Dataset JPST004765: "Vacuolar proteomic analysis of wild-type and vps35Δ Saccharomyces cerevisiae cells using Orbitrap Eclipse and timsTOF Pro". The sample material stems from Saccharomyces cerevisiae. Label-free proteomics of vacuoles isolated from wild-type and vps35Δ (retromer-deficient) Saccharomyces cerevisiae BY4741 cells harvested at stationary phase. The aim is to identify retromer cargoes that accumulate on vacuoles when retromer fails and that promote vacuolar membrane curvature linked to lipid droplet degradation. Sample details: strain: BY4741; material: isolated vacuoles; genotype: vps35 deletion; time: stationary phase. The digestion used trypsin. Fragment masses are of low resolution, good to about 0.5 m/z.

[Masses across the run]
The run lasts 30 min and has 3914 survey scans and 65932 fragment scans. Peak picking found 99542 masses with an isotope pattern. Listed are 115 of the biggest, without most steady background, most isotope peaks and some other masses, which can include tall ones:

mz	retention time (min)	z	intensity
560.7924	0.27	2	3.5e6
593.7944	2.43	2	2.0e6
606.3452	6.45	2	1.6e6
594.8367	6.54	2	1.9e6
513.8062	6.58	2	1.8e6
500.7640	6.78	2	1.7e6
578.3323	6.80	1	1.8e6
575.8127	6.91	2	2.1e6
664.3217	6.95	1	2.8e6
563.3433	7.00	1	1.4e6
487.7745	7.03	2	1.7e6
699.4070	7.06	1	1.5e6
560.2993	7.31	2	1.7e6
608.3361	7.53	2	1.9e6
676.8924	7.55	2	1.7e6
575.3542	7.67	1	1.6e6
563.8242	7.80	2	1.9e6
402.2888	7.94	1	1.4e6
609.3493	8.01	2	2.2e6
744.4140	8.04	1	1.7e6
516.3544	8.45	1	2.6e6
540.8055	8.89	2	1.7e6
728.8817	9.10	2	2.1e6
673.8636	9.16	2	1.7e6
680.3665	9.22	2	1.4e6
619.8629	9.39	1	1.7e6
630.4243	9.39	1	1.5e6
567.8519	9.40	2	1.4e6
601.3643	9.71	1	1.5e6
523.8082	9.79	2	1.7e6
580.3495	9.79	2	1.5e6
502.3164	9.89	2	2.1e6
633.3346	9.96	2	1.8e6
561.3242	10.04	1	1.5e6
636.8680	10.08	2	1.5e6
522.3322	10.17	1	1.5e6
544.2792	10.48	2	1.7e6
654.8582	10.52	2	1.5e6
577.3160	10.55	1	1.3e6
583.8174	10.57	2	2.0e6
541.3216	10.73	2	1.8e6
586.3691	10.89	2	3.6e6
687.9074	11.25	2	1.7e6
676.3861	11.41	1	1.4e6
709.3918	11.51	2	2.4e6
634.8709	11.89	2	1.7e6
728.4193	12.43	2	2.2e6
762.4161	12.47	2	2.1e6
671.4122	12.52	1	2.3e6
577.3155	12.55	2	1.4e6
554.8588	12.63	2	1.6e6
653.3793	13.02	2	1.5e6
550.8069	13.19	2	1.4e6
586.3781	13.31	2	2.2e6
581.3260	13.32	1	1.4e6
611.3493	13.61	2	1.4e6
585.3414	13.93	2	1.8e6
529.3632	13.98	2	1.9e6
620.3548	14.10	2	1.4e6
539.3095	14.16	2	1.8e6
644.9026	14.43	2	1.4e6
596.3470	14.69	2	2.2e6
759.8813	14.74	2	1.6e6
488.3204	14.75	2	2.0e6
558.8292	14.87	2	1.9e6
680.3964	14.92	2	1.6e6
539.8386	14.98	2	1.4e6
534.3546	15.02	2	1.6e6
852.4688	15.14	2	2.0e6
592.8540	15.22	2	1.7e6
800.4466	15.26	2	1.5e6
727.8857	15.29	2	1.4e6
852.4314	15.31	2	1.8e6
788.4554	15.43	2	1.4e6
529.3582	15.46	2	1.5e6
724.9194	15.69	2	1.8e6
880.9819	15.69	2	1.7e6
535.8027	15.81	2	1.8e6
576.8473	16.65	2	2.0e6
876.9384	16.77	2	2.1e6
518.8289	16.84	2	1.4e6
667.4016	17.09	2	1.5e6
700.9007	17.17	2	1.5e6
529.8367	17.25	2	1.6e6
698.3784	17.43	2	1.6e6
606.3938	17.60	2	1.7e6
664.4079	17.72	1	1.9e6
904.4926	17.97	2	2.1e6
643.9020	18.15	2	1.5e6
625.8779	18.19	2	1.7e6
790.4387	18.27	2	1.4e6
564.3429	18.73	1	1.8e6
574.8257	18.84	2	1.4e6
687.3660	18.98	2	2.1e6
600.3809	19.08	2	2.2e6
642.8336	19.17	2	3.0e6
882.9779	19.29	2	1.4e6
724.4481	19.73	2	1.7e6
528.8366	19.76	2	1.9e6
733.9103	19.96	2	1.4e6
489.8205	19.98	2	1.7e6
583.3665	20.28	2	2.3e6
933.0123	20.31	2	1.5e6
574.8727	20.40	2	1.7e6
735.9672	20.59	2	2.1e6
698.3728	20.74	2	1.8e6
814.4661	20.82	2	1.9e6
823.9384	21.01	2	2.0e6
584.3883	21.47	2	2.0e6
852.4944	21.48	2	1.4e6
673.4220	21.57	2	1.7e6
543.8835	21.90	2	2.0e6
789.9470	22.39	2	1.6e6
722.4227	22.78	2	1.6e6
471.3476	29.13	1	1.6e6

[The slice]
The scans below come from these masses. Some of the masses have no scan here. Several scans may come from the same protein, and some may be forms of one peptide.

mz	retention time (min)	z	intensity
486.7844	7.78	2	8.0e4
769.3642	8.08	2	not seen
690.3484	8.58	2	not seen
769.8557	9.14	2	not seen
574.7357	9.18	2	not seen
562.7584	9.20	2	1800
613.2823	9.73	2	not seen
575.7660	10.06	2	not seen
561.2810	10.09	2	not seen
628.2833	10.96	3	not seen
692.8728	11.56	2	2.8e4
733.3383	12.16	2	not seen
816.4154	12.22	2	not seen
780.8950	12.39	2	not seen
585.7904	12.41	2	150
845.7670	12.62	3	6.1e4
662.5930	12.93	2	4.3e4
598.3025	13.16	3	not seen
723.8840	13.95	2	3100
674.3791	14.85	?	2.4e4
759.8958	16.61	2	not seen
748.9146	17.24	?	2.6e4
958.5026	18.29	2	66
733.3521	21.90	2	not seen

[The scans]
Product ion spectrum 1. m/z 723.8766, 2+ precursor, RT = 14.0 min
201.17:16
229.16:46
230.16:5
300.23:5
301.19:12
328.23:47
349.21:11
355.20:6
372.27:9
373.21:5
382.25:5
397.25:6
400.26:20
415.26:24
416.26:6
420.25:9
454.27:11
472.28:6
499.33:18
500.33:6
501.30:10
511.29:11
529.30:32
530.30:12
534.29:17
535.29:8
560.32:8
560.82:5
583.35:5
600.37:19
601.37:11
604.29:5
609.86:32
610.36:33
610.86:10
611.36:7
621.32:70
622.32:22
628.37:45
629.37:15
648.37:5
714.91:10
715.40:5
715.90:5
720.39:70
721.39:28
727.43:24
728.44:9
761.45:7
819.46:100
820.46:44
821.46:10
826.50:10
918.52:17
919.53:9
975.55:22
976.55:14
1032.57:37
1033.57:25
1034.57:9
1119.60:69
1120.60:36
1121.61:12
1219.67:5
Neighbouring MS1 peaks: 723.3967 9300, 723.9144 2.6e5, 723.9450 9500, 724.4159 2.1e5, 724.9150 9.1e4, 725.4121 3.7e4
Fragment assignments: a2 = 201.17 | b2 = 229.16 | a3 = 300.23 | b3 = 328.23 | y3 = 349.21 | b4-H2O = 397.25 | b4 = 415.26 | b4+i = 416.26 | y4 = 420.25 | b5-H2O = 454.27 | b5 = 472.28 | a6 = 501.30 | b6-H2O = 511.29 | b6 = 529.30 | b6+i = 530.30 | y5 = 534.29 | y5+i = 535.29 | y12(2+) = 560.32 | a7 = 600.37 | y6-NH3 = 604.29 | y13(2+) = 609.86 | y6 = 621.32 | y6+i = 622.32 | b7 = 628.37 | b7+i = 629.37 | precursor-H2O(2+) = 714.91 | y7 = 720.39 | y7+i = 721.39 | b8 = 727.43 | b8+i = 728.44 | y8 = 819.46 | y8+i = 820.46 | b9 = 826.50 | y9 = 918.52 | y9+i = 919.53 | y10 = 975.55 | y10+i = 976.55 | y11 = 1032.57 | y11+i = 1033.57 | y12 = 1119.60 | y12+i = 1120.60
Likeliest peptide: DLVSGGVVVSNASDK
Match confidence: near certain, 99%
From: V-type proton ATPase subunit E (VMA4, P22203)

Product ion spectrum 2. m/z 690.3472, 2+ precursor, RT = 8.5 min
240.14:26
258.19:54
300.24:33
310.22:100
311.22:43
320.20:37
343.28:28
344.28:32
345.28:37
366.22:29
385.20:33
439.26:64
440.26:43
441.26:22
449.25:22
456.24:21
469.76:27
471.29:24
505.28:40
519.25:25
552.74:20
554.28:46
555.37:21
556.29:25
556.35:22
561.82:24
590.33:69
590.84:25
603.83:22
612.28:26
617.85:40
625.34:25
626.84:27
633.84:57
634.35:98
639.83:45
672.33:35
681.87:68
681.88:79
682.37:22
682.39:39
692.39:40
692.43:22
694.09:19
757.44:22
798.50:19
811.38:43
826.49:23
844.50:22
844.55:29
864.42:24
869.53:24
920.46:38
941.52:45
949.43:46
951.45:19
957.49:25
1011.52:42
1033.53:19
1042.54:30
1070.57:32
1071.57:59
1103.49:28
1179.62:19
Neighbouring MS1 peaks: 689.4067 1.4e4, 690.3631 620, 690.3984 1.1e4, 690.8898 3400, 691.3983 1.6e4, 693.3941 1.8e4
Fragment assignments: b3-H2O = 240.14 | b3 = 258.19 | y2 = 310.22 | a4 = 343.28 | y3 = 439.26 | y7(2+) = 469.76 | b9(2+) = 471.29 | y8(2+) = 505.28 | y4 = 554.28 | y4+i = 555.37 | b6 = 556.29 | y9(2+) = 561.82 | y10(2+) = 590.33 | y11(2+) = 633.84 | y5-H2O = 692.43 | a8 = 798.50 | b8 = 826.49 | b9 = 941.52 | b10 = 1070.57 | y10 = 1179.62
Likeliest peptide: LSGIANNRDEYK
Match confidence: near certain, 99%
From: V-type proton ATPase subunit E (VMA4, P22203)

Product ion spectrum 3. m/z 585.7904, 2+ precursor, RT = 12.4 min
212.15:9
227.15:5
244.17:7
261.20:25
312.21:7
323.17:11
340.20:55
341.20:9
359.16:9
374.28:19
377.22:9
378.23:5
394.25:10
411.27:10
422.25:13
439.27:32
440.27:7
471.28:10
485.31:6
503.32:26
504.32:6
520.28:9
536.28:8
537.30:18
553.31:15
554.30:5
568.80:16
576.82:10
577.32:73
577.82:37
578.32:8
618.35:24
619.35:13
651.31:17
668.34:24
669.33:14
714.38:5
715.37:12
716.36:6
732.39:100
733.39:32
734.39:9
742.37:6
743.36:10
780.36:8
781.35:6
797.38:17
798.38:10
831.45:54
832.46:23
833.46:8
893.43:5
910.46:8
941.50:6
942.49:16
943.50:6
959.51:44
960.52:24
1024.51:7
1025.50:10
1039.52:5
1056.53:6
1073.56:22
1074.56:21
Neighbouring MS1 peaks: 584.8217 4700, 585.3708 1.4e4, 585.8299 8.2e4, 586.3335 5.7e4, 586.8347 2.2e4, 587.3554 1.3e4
Fragment assignments: b2 = 212.15 | y2-NH3 = 244.17 | y2 = 261.20 | a3 = 312.21 | b3-NH3 = 323.17 | b3 = 340.20 | y3 = 374.28 | a4 = 411.27 | b4-NH3 = 422.25 | b4 = 439.27 | b4+i = 440.27 | y4-H2O = 485.31 | y4 = 503.32 | y4+i = 504.32 | b5-NH3 = 536.28 | y9(2+) = 537.30 | b5 = 553.31 | b5+i = 554.30 | precursor-H2O(2+) = 576.82 | y5 = 618.35 | y5+i = 619.35 | b6-NH3 = 651.31 | b6 = 668.34 | b6+i = 669.33 | y6-H2O = 714.38 | y6-NH3 = 715.37 | y6-NH3+i = 716.36 | y6 = 732.39 | y6+i = 733.39 | b7-NH3 = 780.36 | b7 = 797.38 | b7+i = 798.38 | y7 = 831.45 | y7+i = 832.46 | b8-NH3 = 893.43 | b8 = 910.46 | y8-H2O = 941.50 | y8-NH3 = 942.49 | y8-NH3+i = 943.50 | y8 = 959.51 | y8+i = 960.52 | b9 = 1024.51 | y9-NH3 = 1056.53 | y9 = 1073.56
Likeliest peptide: PNQVNDELNK
Match confidence: near certain, 99%
From: V-type proton ATPase subunit E (VMA4, P22203)

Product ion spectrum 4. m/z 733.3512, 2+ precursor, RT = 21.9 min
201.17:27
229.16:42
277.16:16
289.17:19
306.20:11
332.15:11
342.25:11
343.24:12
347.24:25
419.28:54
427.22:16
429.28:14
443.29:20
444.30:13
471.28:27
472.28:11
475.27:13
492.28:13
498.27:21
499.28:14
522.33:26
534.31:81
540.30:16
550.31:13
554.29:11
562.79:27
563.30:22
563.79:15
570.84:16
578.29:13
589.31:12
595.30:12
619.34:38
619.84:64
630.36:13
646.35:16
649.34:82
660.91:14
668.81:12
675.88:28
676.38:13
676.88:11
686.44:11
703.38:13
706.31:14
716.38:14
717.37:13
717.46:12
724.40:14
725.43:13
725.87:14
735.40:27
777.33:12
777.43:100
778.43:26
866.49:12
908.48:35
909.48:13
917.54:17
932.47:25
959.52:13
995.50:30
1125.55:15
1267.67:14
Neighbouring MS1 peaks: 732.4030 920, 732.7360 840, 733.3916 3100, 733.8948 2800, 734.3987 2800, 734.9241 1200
Fragment assignments: a2 = 201.17 | b2 = 229.16 | y2-NH3 = 289.17 | y2 = 306.20 | b3 = 342.25 | y3 = 419.28 | a4 = 443.29 | b4 = 471.28 | b4+i = 472.28 | y8(2+) = 498.27 | y4 = 534.31 | b5-H2O = 540.30 | y9(2+) = 562.79 | y10(2+) = 619.34 | y5 = 649.34 | y11(2+) = 675.88 | precursor-H2O(2+) = 724.40 | y6 = 777.43 | y6+i = 778.43 | y7 = 908.48 | y7+i = 909.48 | b8 = 932.47 | y8 = 995.50
Likeliest peptide: DLIESMKDDIMR
Match confidence: near certain, 99%
From: V-type proton ATPase subunit E (VMA4, P22203)

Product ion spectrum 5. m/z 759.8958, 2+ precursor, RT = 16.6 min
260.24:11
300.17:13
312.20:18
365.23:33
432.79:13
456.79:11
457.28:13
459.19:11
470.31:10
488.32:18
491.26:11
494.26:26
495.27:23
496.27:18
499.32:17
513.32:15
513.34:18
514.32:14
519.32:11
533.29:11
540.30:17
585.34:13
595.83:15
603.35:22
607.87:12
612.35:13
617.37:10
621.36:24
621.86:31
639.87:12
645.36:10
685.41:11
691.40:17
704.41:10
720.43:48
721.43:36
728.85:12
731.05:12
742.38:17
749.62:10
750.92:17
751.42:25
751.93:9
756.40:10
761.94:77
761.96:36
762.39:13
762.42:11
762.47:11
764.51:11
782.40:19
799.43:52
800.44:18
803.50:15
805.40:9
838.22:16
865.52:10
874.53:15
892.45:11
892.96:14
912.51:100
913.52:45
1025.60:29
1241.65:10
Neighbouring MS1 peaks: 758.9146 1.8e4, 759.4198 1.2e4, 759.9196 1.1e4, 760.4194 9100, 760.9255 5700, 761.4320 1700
Fragment assignments: y2-H2O = 260.24 | y3 = 365.23 | b4 = 470.31 | y4 = 494.26 | b5 = 585.34 | y10(2+) = 603.35 | y6 = 720.43 | precursor-H2O(2+) = 750.92 | b7-NH3 = 782.40 | b7 = 799.43 | b7+i = 800.44 | b8 = 912.51 | b8+i = 913.52 | b9 = 1025.60 | b11 = 1241.65
Likeliest peptide: ALERDVDLIESMK
Match confidence: near certain, 99%
From: V-type proton ATPase subunit E (VMA4, P22203)

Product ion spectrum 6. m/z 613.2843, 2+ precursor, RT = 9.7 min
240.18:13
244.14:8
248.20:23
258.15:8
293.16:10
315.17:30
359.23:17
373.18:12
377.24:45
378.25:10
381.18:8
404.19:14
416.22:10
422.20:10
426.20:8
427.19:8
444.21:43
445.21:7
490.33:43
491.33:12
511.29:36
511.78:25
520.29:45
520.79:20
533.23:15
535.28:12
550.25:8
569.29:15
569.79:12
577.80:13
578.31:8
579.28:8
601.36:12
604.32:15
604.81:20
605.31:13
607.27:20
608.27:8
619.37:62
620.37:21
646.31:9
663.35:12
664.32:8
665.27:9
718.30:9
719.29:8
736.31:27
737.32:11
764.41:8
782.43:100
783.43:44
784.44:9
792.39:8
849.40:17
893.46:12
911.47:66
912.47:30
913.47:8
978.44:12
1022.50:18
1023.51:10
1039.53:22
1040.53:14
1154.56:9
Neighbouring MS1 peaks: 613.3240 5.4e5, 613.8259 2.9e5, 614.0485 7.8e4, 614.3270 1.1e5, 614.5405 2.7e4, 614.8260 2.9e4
Fragment assignments: y2 = 248.20 | b3 = 315.17 | y3-H2O = 359.23 | y3 = 377.24 | y3+i = 378.25 | a4 = 416.22 | b4-H2O = 426.20 | b4 = 444.21 | b4+i = 445.21 | y4 = 490.33 | y4+i = 491.33 | y8-H2O(2+) = 511.29 | y8(2+) = 520.29 | y9(2+) = 577.80 | y5-H2O = 601.36 | precursor-H2O(2+) = 604.32 | b5 = 607.27 | b5+i = 608.27 | y5 = 619.37 | y5+i = 620.37 | b6-H2O = 718.30 | b6 = 736.31 | b6+i = 737.32 | y6-H2O = 764.41 | y6 = 782.43 | y6+i = 783.43 | b7 = 849.40 | y7-H2O = 893.46 | y7 = 911.47 | y7+i = 912.47 | b8 = 978.44 | y8-NH3 = 1022.50 | y8-NH3+i = 1023.51 | y8 = 1039.53 | y8+i = 1040.53 | y9 = 1154.56
Likeliest peptide: ADQEYEIEKT
Match confidence: near certain, 99%
From: V-type proton ATPase subunit E (VMA4, P22203)

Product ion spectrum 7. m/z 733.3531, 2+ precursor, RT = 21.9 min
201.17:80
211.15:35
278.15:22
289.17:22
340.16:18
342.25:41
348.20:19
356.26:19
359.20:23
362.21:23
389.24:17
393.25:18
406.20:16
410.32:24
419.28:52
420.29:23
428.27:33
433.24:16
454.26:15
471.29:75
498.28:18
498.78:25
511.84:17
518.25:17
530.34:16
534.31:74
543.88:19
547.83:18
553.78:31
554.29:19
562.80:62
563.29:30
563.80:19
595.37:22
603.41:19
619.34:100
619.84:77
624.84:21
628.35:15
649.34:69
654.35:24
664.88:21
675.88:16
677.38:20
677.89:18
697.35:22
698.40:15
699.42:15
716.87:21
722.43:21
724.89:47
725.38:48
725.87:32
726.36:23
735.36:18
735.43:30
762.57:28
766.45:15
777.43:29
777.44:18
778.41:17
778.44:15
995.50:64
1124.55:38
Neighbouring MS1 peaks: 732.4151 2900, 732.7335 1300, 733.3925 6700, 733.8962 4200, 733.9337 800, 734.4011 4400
Same precursor as scan 4 and at about the same time. Shared peaks include scan 4's y4, y5, y6, y8, y8(2+), y9(2+), y10(2+) and y11(2+).
Fragment assignments: a2 = 201.17 | b2-H2O = 211.15 | y2-NH3 = 289.17 | b3 = 342.25 | y6(2+) = 389.24 | y3 = 419.28 | b4 = 471.29 | y8(2+) = 498.28 | a5 = 530.34 | y4 = 534.31 | y9(2+) = 562.80 | y10(2+) = 619.34 | y5 = 649.34 | y11(2+) = 675.88 | y6 = 777.43 | y8 = 995.50 | y9 = 1124.55
Likeliest peptide: DLIESMKDDIMR
Match confidence: near certain, 99%
From: V-type proton ATPase subunit E (VMA4, P22203)

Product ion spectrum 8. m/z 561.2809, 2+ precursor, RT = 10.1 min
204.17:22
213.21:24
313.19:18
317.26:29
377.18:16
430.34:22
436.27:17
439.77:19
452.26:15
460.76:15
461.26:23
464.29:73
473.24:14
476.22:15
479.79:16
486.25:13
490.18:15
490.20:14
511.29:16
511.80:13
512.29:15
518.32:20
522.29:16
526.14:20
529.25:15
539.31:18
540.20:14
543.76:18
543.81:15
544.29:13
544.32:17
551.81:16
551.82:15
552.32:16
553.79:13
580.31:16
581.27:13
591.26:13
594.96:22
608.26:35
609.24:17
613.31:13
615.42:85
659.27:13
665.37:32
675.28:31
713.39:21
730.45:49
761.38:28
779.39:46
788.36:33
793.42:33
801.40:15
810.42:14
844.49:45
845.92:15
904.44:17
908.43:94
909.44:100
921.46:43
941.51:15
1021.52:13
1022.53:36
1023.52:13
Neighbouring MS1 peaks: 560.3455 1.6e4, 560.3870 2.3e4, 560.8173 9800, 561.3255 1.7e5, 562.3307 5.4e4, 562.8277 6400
Fragment assignments: y2 = 204.17 | y3 = 317.26 | y4 = 430.34 | y9(2+) = 479.79 | b4-NH3 = 490.18 | precursor-H2O(2+) = 552.32 | y6 = 615.42 | b6-NH3 = 675.28 | y7-NH3 = 713.39 | y7 = 730.45 | b7-NH3 = 788.36 | y8 = 844.49 | y9-NH3 = 941.51
Likeliest peptide: YNNDGQLIGK
Match confidence: near certain, 99%
From: AP-1-like transcription factor YAP4 (CIN5, P40917)

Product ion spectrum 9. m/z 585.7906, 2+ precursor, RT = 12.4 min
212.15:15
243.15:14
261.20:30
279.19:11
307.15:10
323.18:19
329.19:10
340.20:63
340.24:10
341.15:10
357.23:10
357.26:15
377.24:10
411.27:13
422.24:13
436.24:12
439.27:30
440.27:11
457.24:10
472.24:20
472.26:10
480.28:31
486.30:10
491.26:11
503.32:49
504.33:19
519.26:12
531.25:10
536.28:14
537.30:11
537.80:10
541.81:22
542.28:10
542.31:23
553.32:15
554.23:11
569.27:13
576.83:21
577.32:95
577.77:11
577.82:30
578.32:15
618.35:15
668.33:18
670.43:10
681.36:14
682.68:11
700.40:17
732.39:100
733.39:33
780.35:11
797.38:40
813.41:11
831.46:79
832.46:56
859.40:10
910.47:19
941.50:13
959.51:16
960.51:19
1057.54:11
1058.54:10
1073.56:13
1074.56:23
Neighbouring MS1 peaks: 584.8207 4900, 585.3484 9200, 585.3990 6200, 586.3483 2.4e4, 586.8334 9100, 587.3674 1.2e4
Same precursor as scan 3 and at about the same time. Recurring here: that scan's b8, y2, y4, y5, y6, y7, y8 and y9.
Fragment assignments: b2 = 212.15 | y2-H2O = 243.15 | y2 = 261.20 | b3-NH3 = 323.18 | b3 = 340.20 | y3-NH3 = 357.26 | a4 = 411.27 | b4-NH3 = 422.24 | b4 = 439.27 | b4+i = 440.27 | y8(2+) = 480.28 | y4-NH3 = 486.30 | y4 = 503.32 | y4+i = 504.33 | b5-NH3 = 536.28 | b5 = 553.32 | precursor-H2O(2+) = 576.83 | y5 = 618.35 | b6 = 668.33 | y6 = 732.39 | y6+i = 733.39 | b7-NH3 = 780.35 | b7 = 797.38 | y7-H2O = 813.41 | y7 = 831.46 | b8 = 910.47 | y8-H2O = 941.50 | y8 = 959.51 | y9 = 1073.56
Likeliest peptide: PNQVNDELNK
Match confidence: near certain, 99%
From: V-type proton ATPase subunit E (VMA4, P22203)

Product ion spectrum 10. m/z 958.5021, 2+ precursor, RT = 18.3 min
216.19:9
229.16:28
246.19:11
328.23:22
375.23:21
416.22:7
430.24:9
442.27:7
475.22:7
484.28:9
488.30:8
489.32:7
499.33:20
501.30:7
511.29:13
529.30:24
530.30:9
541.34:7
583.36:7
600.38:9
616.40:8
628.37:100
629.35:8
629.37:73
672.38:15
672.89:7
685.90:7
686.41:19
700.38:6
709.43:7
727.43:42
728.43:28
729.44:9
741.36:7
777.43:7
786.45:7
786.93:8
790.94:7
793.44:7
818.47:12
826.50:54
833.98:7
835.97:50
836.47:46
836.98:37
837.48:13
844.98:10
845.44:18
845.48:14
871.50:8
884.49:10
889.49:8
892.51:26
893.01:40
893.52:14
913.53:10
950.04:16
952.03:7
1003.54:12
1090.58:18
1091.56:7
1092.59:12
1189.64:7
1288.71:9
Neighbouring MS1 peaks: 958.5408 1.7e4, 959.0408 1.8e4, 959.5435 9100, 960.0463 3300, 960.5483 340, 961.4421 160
Relative to scan 1, the neutral mass is about 469.25 Da heavier. Shared peaks include that scan's b2, b3, b6, b7, b8 and b9. Moved by the same mass: scan 1's y3 to 818.47 (y7 here), y4 to 889.49 (y8 here), y5 to 1003.54 (y9 here), y6 to 1090.58 (y10 here), y7 to 1189.64 (y11 here).
Fragment assignments: b2 = 229.16 | y2 = 246.19 | b3 = 328.23 | y3 = 375.23 | y4 = 488.30 | a6 = 501.30 | b6-H2O = 511.29 | b6 = 529.30 | b6+i = 530.30 | a7 = 600.38 | y5 = 616.40 | b7 = 628.37 | b7+i = 629.35 | b8-H2O = 709.43 | b8 = 727.43 | y7 = 818.47 | b9 = 826.50 | b17(2+) = 835.97 | y8-H2O = 871.50 | y8 = 889.49 | b10 = 913.53 | y9 = 1003.54 | y10 = 1090.58 | y10+i = 1091.56 | y11 = 1189.64 | y12 = 1288.71
Likeliest peptide: DLVSGGVVVSNASDKIEIN
Match confidence: near certain, 99%
From: V-type proton ATPase subunit E (VMA4, P22203)

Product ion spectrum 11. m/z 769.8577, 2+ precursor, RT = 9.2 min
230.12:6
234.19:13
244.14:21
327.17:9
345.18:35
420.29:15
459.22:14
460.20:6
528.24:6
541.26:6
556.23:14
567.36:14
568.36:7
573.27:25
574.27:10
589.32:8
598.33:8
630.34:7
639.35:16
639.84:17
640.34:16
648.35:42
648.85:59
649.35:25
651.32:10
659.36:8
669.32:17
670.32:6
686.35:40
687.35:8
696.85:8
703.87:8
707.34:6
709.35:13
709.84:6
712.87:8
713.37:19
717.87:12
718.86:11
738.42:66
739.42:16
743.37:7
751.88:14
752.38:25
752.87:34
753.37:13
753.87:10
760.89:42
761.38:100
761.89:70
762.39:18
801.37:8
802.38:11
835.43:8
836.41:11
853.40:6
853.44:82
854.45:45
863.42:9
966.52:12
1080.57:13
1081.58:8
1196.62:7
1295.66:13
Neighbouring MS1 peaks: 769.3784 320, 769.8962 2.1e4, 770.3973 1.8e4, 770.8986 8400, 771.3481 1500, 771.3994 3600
Fragment assignments: y2 = 234.19 | b2 = 244.14 | b3-H2O = 327.17 | b3 = 345.18 | y3 = 420.29 | b4 = 459.22 | b4+i = 460.20 | y9(2+) = 541.26 | b5-NH3 = 556.23 | y4 = 567.36 | b5 = 573.27 | b5+i = 574.27 | y11-H2O(2+) = 639.35 | y11(2+) = 648.35 | b6-NH3 = 669.32 | b6-NH3+i = 670.32 | b6 = 686.35 | b6+i = 687.35 | b12(2+) = 696.85 | y12-H2O(2+) = 703.87 | y12(2+) = 712.87 | y6 = 738.42 | y6+i = 739.42 | precursor-H2O(2+) = 760.89 | b7 = 801.37 | y7-H2O = 835.43 | y7-NH3 = 836.41 | y7 = 853.44 | y7+i = 854.45 | y8 = 966.52 | y9 = 1080.57 | y9+i = 1081.58 | y11 = 1295.66
Likeliest peptide: NETNNIDGNFK(cm)SK
Match confidence: likely, 75%
Also possible: something unlisted [long shot, 25%]
From: V-type proton ATPase subunit E (VMA4, P22203), if the peptide is right

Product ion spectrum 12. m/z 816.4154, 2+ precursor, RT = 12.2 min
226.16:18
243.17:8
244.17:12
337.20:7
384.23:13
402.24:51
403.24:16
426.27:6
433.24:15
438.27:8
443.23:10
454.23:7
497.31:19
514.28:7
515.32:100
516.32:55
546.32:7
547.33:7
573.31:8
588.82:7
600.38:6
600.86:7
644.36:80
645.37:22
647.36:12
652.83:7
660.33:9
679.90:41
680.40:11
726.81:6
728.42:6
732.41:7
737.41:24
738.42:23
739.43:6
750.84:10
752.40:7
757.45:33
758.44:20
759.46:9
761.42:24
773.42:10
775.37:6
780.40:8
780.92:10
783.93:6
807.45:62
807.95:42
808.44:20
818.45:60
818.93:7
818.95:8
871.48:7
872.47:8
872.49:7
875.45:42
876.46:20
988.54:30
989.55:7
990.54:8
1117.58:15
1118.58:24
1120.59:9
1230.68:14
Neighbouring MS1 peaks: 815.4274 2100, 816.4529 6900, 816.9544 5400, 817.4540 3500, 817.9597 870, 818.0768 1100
Fragment assignments: b4-H2O = 384.23 | b4 = 402.24 | b4+i = 403.24 | y3 = 433.24 | y7(2+) = 438.27 | b5-H2O = 497.31 | b5 = 515.32 | y4 = 546.32 | b11(2+) = 600.38 | b6 = 644.36 | b6+i = 645.37 | y5 = 647.36 | y11(2+) = 679.90 | y12-H2O(2+) = 728.42 | y12(2+) = 737.41 | b7 = 757.45 | b7+i = 758.44 | y6 = 761.42 | y13(2+) = 780.92 | precursor-H2O(2+) = 807.45 | b8 = 871.48 | y7 = 875.45 | y7+i = 876.46 | y8 = 988.54 | y8+i = 989.55 | y9 = 1117.58 | y10 = 1230.68
Likeliest peptide: ASDKIEINNTLEER
Match confidence: near certain, 99%
From: V-type proton ATPase subunit E (VMA4, P22203)

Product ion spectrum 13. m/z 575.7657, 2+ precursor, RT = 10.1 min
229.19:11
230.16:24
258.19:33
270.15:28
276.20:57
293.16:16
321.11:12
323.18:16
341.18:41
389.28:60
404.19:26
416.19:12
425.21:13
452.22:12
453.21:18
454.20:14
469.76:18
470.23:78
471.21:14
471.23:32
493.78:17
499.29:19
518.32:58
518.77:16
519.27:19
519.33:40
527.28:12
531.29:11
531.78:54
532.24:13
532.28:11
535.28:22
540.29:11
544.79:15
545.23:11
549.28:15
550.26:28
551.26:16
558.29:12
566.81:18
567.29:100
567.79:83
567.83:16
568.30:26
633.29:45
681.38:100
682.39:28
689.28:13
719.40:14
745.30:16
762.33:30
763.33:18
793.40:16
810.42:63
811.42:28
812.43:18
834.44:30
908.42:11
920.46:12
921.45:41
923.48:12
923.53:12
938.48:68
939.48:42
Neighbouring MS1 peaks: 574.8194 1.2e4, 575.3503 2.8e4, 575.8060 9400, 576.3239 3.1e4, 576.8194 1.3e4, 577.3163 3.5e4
Fragment assignments: y2 = 276.20 | b3-H2O = 323.18 | b3 = 341.18 | y3 = 389.28 | b4-H2O = 452.22 | b4-NH3 = 453.21 | y7(2+) = 469.76 | b4 = 470.23 | b4+i = 471.21 | y4 = 518.32 | y8(2+) = 527.28 | precursor-H2O(2+) = 566.81 | b5 = 633.29 | y5 = 681.38 | y5+i = 682.39 | b6-NH3 = 745.30 | b6 = 762.33 | b6+i = 763.33 | y6-NH3 = 793.40 | y6 = 810.42 | y6+i = 811.42 | y7-H2O = 920.46 | y7 = 938.48 | y7+i = 939.48
Likeliest peptide: (+26)-ADQEYEIEK
Match confidence: likely, 80%
Also possible: something unlisted [long shot, 20%]
From: V-type proton ATPase subunit E (VMA4, P22203), if the peptide is right

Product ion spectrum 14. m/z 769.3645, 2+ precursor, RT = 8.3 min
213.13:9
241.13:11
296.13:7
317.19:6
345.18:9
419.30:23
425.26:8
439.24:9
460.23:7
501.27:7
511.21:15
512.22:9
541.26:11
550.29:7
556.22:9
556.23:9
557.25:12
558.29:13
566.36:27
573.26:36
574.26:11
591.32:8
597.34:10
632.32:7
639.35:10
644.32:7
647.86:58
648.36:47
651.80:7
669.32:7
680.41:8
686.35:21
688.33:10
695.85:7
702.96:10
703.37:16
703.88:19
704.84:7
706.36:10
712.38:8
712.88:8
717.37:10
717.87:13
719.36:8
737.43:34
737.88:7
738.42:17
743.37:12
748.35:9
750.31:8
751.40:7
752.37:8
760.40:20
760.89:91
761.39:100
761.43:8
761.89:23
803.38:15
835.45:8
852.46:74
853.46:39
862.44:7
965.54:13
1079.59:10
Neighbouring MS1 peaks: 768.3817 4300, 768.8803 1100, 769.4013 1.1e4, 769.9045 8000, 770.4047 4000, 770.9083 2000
Fragment assignments: a3 = 317.19 | b3 = 345.18 | y3 = 419.30 | b5-NH3 = 556.22 | y4 = 566.36 | b5 = 573.26 | b5+i = 574.26 | y10(2+) = 597.34 | y11(2+) = 647.86 | b6-NH3 = 669.32 | y5 = 680.41 | b6 = 686.35 | y12(2+) = 712.38 | y6 = 737.43 | precursor-H2O(2+) = 760.40 | y7-NH3 = 835.45 | y7 = 852.46 | y7+i = 853.46 | y8 = 965.54 | y9 = 1079.59
Likeliest peptide: NETNNIDGNFK(cam)SK
Match confidence: likely, 65%
Also possible: NETNNIDGNFKSK(cam) [long shot, 5%]; something unlisted [long shot, 30%]
These differ only in where the modification sits.
From: V-type proton ATPase subunit E (VMA4, P22203), if the peptide is right

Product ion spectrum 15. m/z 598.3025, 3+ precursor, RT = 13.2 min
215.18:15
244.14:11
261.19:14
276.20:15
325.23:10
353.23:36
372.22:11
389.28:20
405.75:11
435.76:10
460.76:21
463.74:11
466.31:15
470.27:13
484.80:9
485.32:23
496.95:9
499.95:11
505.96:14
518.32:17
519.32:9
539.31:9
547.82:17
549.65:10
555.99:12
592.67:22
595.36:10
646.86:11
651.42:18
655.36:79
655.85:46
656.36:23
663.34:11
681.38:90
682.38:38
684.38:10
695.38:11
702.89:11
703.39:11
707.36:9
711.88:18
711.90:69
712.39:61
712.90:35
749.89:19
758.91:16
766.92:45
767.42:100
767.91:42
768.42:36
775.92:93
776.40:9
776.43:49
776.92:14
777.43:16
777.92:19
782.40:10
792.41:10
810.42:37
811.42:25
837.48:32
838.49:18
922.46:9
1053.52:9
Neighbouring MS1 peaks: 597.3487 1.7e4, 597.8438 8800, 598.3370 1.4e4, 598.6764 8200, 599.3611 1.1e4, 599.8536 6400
Fragment assignments: a2 = 215.18 | y2 = 276.20 | b3-H2O = 353.23 | y3-NH3 = 372.22 | y3 = 389.28 | y6(2+) = 405.75 | b4-H2O = 466.31 | y4 = 518.32 | precursor-H2O(3+) = 592.67 | b5-H2O = 651.42 | y10(2+) = 655.36 | y5-H2O = 663.34 | y5 = 681.38 | y5+i = 682.38 | b11(2+) or y11-H2O(2+) = 702.89 | y11(2+) = 711.90 | y12(2+) = 775.92 | y6-H2O = 792.41 | y6 = 810.42 | y8 = 1053.52
Likeliest peptide: EIQLK(cam)ADQEYEIEK
Match confidence: likely, 75%
Also possible: something unlisted [long shot, 25%]
From: V-type proton ATPase subunit E (VMA4, P22203), if the peptide is right

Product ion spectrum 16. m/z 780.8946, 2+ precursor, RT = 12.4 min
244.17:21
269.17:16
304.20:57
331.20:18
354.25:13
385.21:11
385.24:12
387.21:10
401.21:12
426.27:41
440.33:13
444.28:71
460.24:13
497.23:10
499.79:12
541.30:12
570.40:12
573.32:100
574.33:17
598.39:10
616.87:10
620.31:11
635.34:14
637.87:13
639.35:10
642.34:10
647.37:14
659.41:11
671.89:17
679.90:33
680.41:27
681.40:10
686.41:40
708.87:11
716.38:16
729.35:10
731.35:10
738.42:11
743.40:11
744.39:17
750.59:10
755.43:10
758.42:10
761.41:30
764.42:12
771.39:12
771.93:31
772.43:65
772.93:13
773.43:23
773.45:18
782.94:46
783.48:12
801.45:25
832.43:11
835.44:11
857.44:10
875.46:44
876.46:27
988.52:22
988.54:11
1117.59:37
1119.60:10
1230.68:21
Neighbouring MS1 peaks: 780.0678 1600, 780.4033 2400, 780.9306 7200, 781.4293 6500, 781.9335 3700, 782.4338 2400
Compared with scan 12, this peptide measures about 71.04 Da lighter. Shared peaks include that scan's y5, y6, y7, y8, y9, y10 and y11(2+). Shifted by that mass: that scan's b4 to 331.20 (b3 here), b5 to 444.28 (b4 here), b6 to 573.32 (b5 here), b7 to 686.41 (b6 here).
Fragment assignments: y2 = 304.20 | b3 = 331.20 | b4-H2O = 426.27 | b4 = 444.28 | b5 = 573.32 | b5+i = 574.33 | y5 = 647.37 | y11(2+) = 679.90 | b6 = 686.41 | y6-H2O = 743.40 | y6-NH3 = 744.39 | y6 = 761.41 | precursor-H2O(2+) = 771.93 | b7-NH3 = 783.48 | y7-H2O = 857.44 | y7 = 875.46 | y7+i = 876.46 | y8 = 988.52 | y9 = 1117.59 | y10 = 1230.68
Likeliest peptide: SDKIEINNTLEER
Match confidence: near certain, 99%
From: V-type proton ATPase subunit E (VMA4, P22203)

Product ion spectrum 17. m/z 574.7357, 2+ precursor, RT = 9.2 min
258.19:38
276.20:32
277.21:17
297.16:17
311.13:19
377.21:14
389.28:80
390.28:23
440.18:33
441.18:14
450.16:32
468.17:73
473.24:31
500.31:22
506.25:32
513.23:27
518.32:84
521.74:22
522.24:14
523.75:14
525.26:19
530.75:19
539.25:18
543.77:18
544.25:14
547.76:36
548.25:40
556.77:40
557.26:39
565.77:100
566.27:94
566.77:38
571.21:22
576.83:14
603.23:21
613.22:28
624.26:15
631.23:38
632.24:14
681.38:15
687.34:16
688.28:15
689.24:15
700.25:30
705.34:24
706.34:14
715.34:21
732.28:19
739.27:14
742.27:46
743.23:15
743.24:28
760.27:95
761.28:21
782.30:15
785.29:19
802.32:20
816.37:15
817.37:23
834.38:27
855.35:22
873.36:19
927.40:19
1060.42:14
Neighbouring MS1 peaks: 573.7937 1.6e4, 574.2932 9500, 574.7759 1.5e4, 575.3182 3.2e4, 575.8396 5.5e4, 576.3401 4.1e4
Fragment assignments: y2 = 276.20 | b3-H2O = 297.16 | y3 = 389.28 | y3+i = 390.28 | b4-H2O = 450.16 | b4 = 468.17 | y4-H2O = 500.31 | y4 = 518.32 | y8(2+) = 539.25 | precursor-H2O(2+) = 565.77 | a5 = 603.23 | b5-H2O = 613.22 | b5 = 631.23 | b5+i = 632.24 | y5 = 681.38 | a6 = 732.28 | b6-H2O = 742.27 | b6 = 760.27 | b6+i = 761.28 | y6-H2O = 816.37 | y6-NH3 = 817.37 | y6 = 834.38 | b7-H2O = 855.35 | b7 = 873.36 | y8-NH3 = 1060.42
Likeliest peptide: ADQEYEIEK, carrying an aluminium ion in place of three protons (+23.958 Da) at an undetermined site
Match confidence: very likely, 90%
From: V-type proton ATPase subunit E (VMA4, P22203)

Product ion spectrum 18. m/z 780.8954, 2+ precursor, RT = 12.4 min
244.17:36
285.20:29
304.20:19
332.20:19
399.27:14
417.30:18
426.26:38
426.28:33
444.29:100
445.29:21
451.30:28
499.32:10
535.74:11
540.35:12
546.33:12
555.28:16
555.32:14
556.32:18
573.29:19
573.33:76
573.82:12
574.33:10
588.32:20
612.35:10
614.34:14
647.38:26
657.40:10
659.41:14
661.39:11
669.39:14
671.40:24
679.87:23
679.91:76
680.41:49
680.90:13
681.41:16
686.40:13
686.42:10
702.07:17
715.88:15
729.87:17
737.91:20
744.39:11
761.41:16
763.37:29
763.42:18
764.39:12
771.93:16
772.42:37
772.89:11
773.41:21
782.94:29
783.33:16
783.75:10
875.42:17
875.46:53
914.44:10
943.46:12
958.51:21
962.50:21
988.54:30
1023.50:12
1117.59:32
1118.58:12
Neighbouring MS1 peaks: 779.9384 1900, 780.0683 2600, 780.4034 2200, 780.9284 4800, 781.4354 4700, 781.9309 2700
Same precursor as scan 16 and at about the same time. The peaks in common include that scan's b6, y2, y5, y6, y7, y8, y9 and y11(2+).
Fragment assignments: y2 = 304.20 | b4-H2O = 426.26 | b4 = 444.29 | b4+i = 445.29 | y4 = 546.33 | b5-H2O = 555.28 | b5-NH3 = 556.32 | b5 = 573.33 | y5 = 647.38 | b6-NH3 = 669.39 | y11(2+) = 679.91 | b6 = 686.40 | y6-NH3 = 744.39 | y6 = 761.41 | precursor-H2O(2+) = 771.93 | y7 = 875.46 | b8 = 914.44 | y8 = 988.54 | y9 = 1117.59 | y9+i = 1118.58
Likeliest peptide: SDKIEINNTLEER
Match confidence: near certain, 99%
From: V-type proton ATPase subunit E (VMA4, P22203)

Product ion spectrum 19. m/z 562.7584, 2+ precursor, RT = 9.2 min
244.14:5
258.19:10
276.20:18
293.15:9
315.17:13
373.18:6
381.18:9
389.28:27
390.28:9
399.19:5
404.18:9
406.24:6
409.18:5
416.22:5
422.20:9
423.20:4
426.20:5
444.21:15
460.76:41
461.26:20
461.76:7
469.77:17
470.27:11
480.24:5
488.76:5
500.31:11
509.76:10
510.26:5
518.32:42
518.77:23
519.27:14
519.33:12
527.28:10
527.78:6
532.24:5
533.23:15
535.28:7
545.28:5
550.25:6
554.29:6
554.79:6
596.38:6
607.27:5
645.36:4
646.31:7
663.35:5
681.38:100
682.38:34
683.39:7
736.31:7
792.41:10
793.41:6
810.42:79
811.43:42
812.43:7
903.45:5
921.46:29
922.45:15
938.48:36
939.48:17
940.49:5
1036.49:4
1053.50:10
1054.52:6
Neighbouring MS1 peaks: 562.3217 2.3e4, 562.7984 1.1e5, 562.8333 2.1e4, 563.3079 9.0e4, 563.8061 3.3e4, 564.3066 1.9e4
Against scan 17, this peptide measures about 23.95 Da lighter. Recurring here: that scan's y2, y3, y4 and y5. Shifted by that mass, divided by the ion's charge: that scan's b4 to 444.21, b5 to 607.27, b6 to 736.31, y6 to 810.42, y8(2+) to 527.28.
Fragment assignments: y2-H2O = 258.19 | y2 = 276.20 | b3 = 315.17 | y3 = 389.28 | y3+i = 390.28 | a4 = 416.22 | b4-H2O = 426.20 | b4 = 444.21 | y7-H2O(2+) = 460.76 | y7(2+) = 469.77 | y4-H2O = 500.31 | y4 = 518.32 | y8(2+) = 527.28 | b5 = 607.27 | y5-H2O = 663.35 | y5 = 681.38 | y5+i = 682.38 | b6 = 736.31 | y6-H2O = 792.41 | y6 = 810.42 | y6+i = 811.43 | y7-NH3 = 921.46 | y7-NH3+i = 922.45 | y7 = 938.48 | y7+i = 939.48 | y8-NH3 = 1036.49 | y8 = 1053.50 | y8+i = 1054.52
Likeliest peptide: ADQEYEIEK
Match confidence: near certain, 99%
From: V-type proton ATPase subunit E (VMA4, P22203)

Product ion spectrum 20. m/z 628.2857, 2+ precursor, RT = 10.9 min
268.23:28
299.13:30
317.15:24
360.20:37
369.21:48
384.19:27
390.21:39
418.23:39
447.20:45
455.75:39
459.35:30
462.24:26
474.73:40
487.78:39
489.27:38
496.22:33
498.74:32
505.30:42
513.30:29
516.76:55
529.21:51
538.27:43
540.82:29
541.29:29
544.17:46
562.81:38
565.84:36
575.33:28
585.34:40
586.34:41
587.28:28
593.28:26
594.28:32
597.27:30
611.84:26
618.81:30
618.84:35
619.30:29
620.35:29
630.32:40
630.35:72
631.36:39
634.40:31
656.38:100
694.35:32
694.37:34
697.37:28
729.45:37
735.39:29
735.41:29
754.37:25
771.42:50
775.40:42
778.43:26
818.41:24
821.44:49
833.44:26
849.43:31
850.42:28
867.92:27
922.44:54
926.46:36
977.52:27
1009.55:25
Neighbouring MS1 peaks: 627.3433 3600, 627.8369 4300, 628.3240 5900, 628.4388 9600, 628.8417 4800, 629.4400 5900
Fragment assignments: b7(2+) = 462.24 | y4 = 496.22 | y8(2+) = 513.30 | precursor-H2O(2+) = 619.30
Likeliest peptide: DDIMREYGEK
Match confidence: very likely, 90%
From: V-type proton ATPase subunit E (VMA4, P22203)

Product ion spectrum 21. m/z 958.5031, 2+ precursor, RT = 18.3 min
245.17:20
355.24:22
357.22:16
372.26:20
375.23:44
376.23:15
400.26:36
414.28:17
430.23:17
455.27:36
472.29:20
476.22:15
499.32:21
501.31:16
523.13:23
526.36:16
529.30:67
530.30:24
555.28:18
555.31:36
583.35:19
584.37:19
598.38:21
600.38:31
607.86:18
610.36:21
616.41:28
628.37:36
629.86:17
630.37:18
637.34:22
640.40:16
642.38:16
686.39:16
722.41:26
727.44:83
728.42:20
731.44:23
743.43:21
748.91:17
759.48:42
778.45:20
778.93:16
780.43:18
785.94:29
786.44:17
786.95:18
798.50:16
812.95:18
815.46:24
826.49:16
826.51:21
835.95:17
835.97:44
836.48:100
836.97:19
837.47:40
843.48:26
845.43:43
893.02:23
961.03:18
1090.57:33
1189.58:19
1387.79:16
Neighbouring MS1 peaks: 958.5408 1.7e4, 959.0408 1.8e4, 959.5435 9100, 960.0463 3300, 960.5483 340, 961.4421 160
Same precursor as scan 10 and at about the same time. Recurring here: that scan's b7, b8, b9, b17(2+), y3, y5, y10 and y11.
Fragment assignments: y3-H2O = 357.22 | y3 = 375.23 | y3+i = 376.23 | b5 = 472.29 | a6 = 501.31 | b6 = 529.30 | b6+i = 530.30 | y5-H2O = 598.38 | a7 = 600.38 | b7-H2O = 610.36 | y5 = 616.41 | b7 = 628.37 | b8 = 727.44 | b8+i = 728.42 | y6 = 731.44 | a9 = 798.50 | b9 = 826.51 | b17(2+) = 835.97 | y10 = 1090.57 | y11 = 1189.58 | y13 = 1387.79
Likeliest peptide: DLVSGGVVVSNASDKIEIN
Match confidence: near certain, 99%
From: V-type proton ATPase subunit E (VMA4, P22203)

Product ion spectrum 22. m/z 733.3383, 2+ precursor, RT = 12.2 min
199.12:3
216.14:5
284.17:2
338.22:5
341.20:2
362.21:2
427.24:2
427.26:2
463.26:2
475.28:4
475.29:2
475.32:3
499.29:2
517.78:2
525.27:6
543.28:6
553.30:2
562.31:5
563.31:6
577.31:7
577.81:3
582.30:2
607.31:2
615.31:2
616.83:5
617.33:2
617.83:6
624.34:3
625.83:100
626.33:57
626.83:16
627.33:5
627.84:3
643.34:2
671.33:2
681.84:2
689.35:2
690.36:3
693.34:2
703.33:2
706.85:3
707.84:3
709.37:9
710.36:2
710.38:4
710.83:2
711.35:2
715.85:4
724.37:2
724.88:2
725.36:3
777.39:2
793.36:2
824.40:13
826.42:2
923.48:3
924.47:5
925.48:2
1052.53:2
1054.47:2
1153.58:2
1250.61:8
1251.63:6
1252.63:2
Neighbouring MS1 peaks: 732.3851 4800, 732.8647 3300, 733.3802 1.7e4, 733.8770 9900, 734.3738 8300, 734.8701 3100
Fragment assignments: b2-NH3 = 199.12 | b2 = 216.14 | y2 = 338.22 | y3 = 475.28 | b5-H2O = 525.27 | b5 = 543.28 | y4 = 562.31 | y9(2+) = 577.31 | b6-H2O = 624.34 | y10(2+) = 625.83 | y5 = 709.37 | y5+i = 710.36 | precursor-H2O(2+) = 724.37 | y6 = 824.40 | y7 = 923.48 | y8 = 1052.53 | y10 = 1250.61 | y10+i = 1251.63
Likeliest peptide: SQPTEVDFSHYR
Match confidence: near certain, 99%
From: ATP synthase subunit d, mitochondrial (ATP7, P30902)

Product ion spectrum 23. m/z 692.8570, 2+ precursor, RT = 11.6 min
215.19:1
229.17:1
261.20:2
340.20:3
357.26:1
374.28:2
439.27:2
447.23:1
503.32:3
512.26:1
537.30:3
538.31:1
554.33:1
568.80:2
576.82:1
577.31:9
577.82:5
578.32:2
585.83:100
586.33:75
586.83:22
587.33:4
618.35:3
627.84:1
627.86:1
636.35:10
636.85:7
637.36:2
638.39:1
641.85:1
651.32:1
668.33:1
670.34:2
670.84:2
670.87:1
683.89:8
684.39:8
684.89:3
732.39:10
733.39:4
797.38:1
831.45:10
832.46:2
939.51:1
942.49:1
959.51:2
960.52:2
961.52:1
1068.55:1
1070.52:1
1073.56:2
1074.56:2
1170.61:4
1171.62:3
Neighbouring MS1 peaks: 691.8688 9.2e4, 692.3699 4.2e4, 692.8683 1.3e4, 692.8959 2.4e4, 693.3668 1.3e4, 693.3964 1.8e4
Relative to scan 9, this peptide measures about 214.13 Da heavier. The peaks in common include that scan's y2, y4, y5, y6, y7, y8 and y9.
Fragment assignments: y2 = 261.20 | y3 = 374.28 | y4 = 503.32 | b5-NH3 = 537.30 | y10(2+) = 585.83 | y5 = 618.35 | b6-NH3 or y11(2+) = 636.35 | precursor-H2O(2+) = 683.89 | y6 = 732.39 | y6+i = 733.39 | y7 = 831.45 | y7+i = 832.46 | y8 = 959.51 | y8+i = 960.52 | y9 = 1073.56 | y9+i = 1074.56 | y10 = 1170.61 | y10+i = 1171.62
Likeliest peptide: LTPNQVNDELNK
Match confidence: near certain, 99%
From: V-type proton ATPase subunit E (VMA4, P22203)

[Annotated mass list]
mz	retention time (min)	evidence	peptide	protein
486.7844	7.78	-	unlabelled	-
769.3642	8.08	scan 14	NETNNIDGNFK(cam)SK (uncertain)	VMA4, if the peptide is right
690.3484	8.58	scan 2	LSGIANNRDEYK	VMA4
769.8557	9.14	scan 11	NETNNIDGNFK(cm)SK (uncertain)	VMA4, if the peptide is right
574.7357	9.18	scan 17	ADQEYEIEK plus an aluminium ion in place of three protons (+23.958 Da), site not determined	VMA4
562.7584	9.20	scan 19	ADQEYEIEK	VMA4
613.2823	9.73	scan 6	ADQEYEIEKT	VMA4
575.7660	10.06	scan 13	(+26)-ADQEYEIEK (uncertain)	VMA4, if the peptide is right
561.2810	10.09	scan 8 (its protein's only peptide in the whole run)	YNNDGQLIGK	CIN5 (rests on one peptide)
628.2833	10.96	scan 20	DDIMREYGEK	VMA4
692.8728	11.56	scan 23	LTPNQVNDELNK	VMA4
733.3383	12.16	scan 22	SQPTEVDFSHYR	ATP7
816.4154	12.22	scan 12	ASDKIEINNTLEER	VMA4
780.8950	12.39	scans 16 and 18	SDKIEINNTLEER	VMA4
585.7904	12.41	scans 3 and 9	PNQVNDELNK	VMA4
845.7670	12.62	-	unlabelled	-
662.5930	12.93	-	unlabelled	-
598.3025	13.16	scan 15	EIQLK(cam)ADQEYEIEK (uncertain)	VMA4, if the peptide is right
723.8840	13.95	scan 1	DLVSGGVVVSNASDK	VMA4
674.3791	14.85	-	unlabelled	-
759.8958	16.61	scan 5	ALERDVDLIESMK	VMA4
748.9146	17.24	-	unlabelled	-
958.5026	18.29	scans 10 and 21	DLVSGGVVVSNASDKIEIN	VMA4
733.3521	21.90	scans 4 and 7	DLIESMKDDIMR	VMA4

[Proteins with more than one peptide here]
- Scans 1, 2, 3, 4, 5, 6, 7, 9, 10, 12, 16, 17, 18, 19, 20, 21 and 23: 12 peptides of V-type proton ATPase subunit E (VMA4, P22203). These scans cover residues 8-19, 39-48, 107-118, 141-163 and 182-206 of its 233 residues. Scans 11, 13, 14 and 15 may belong here too.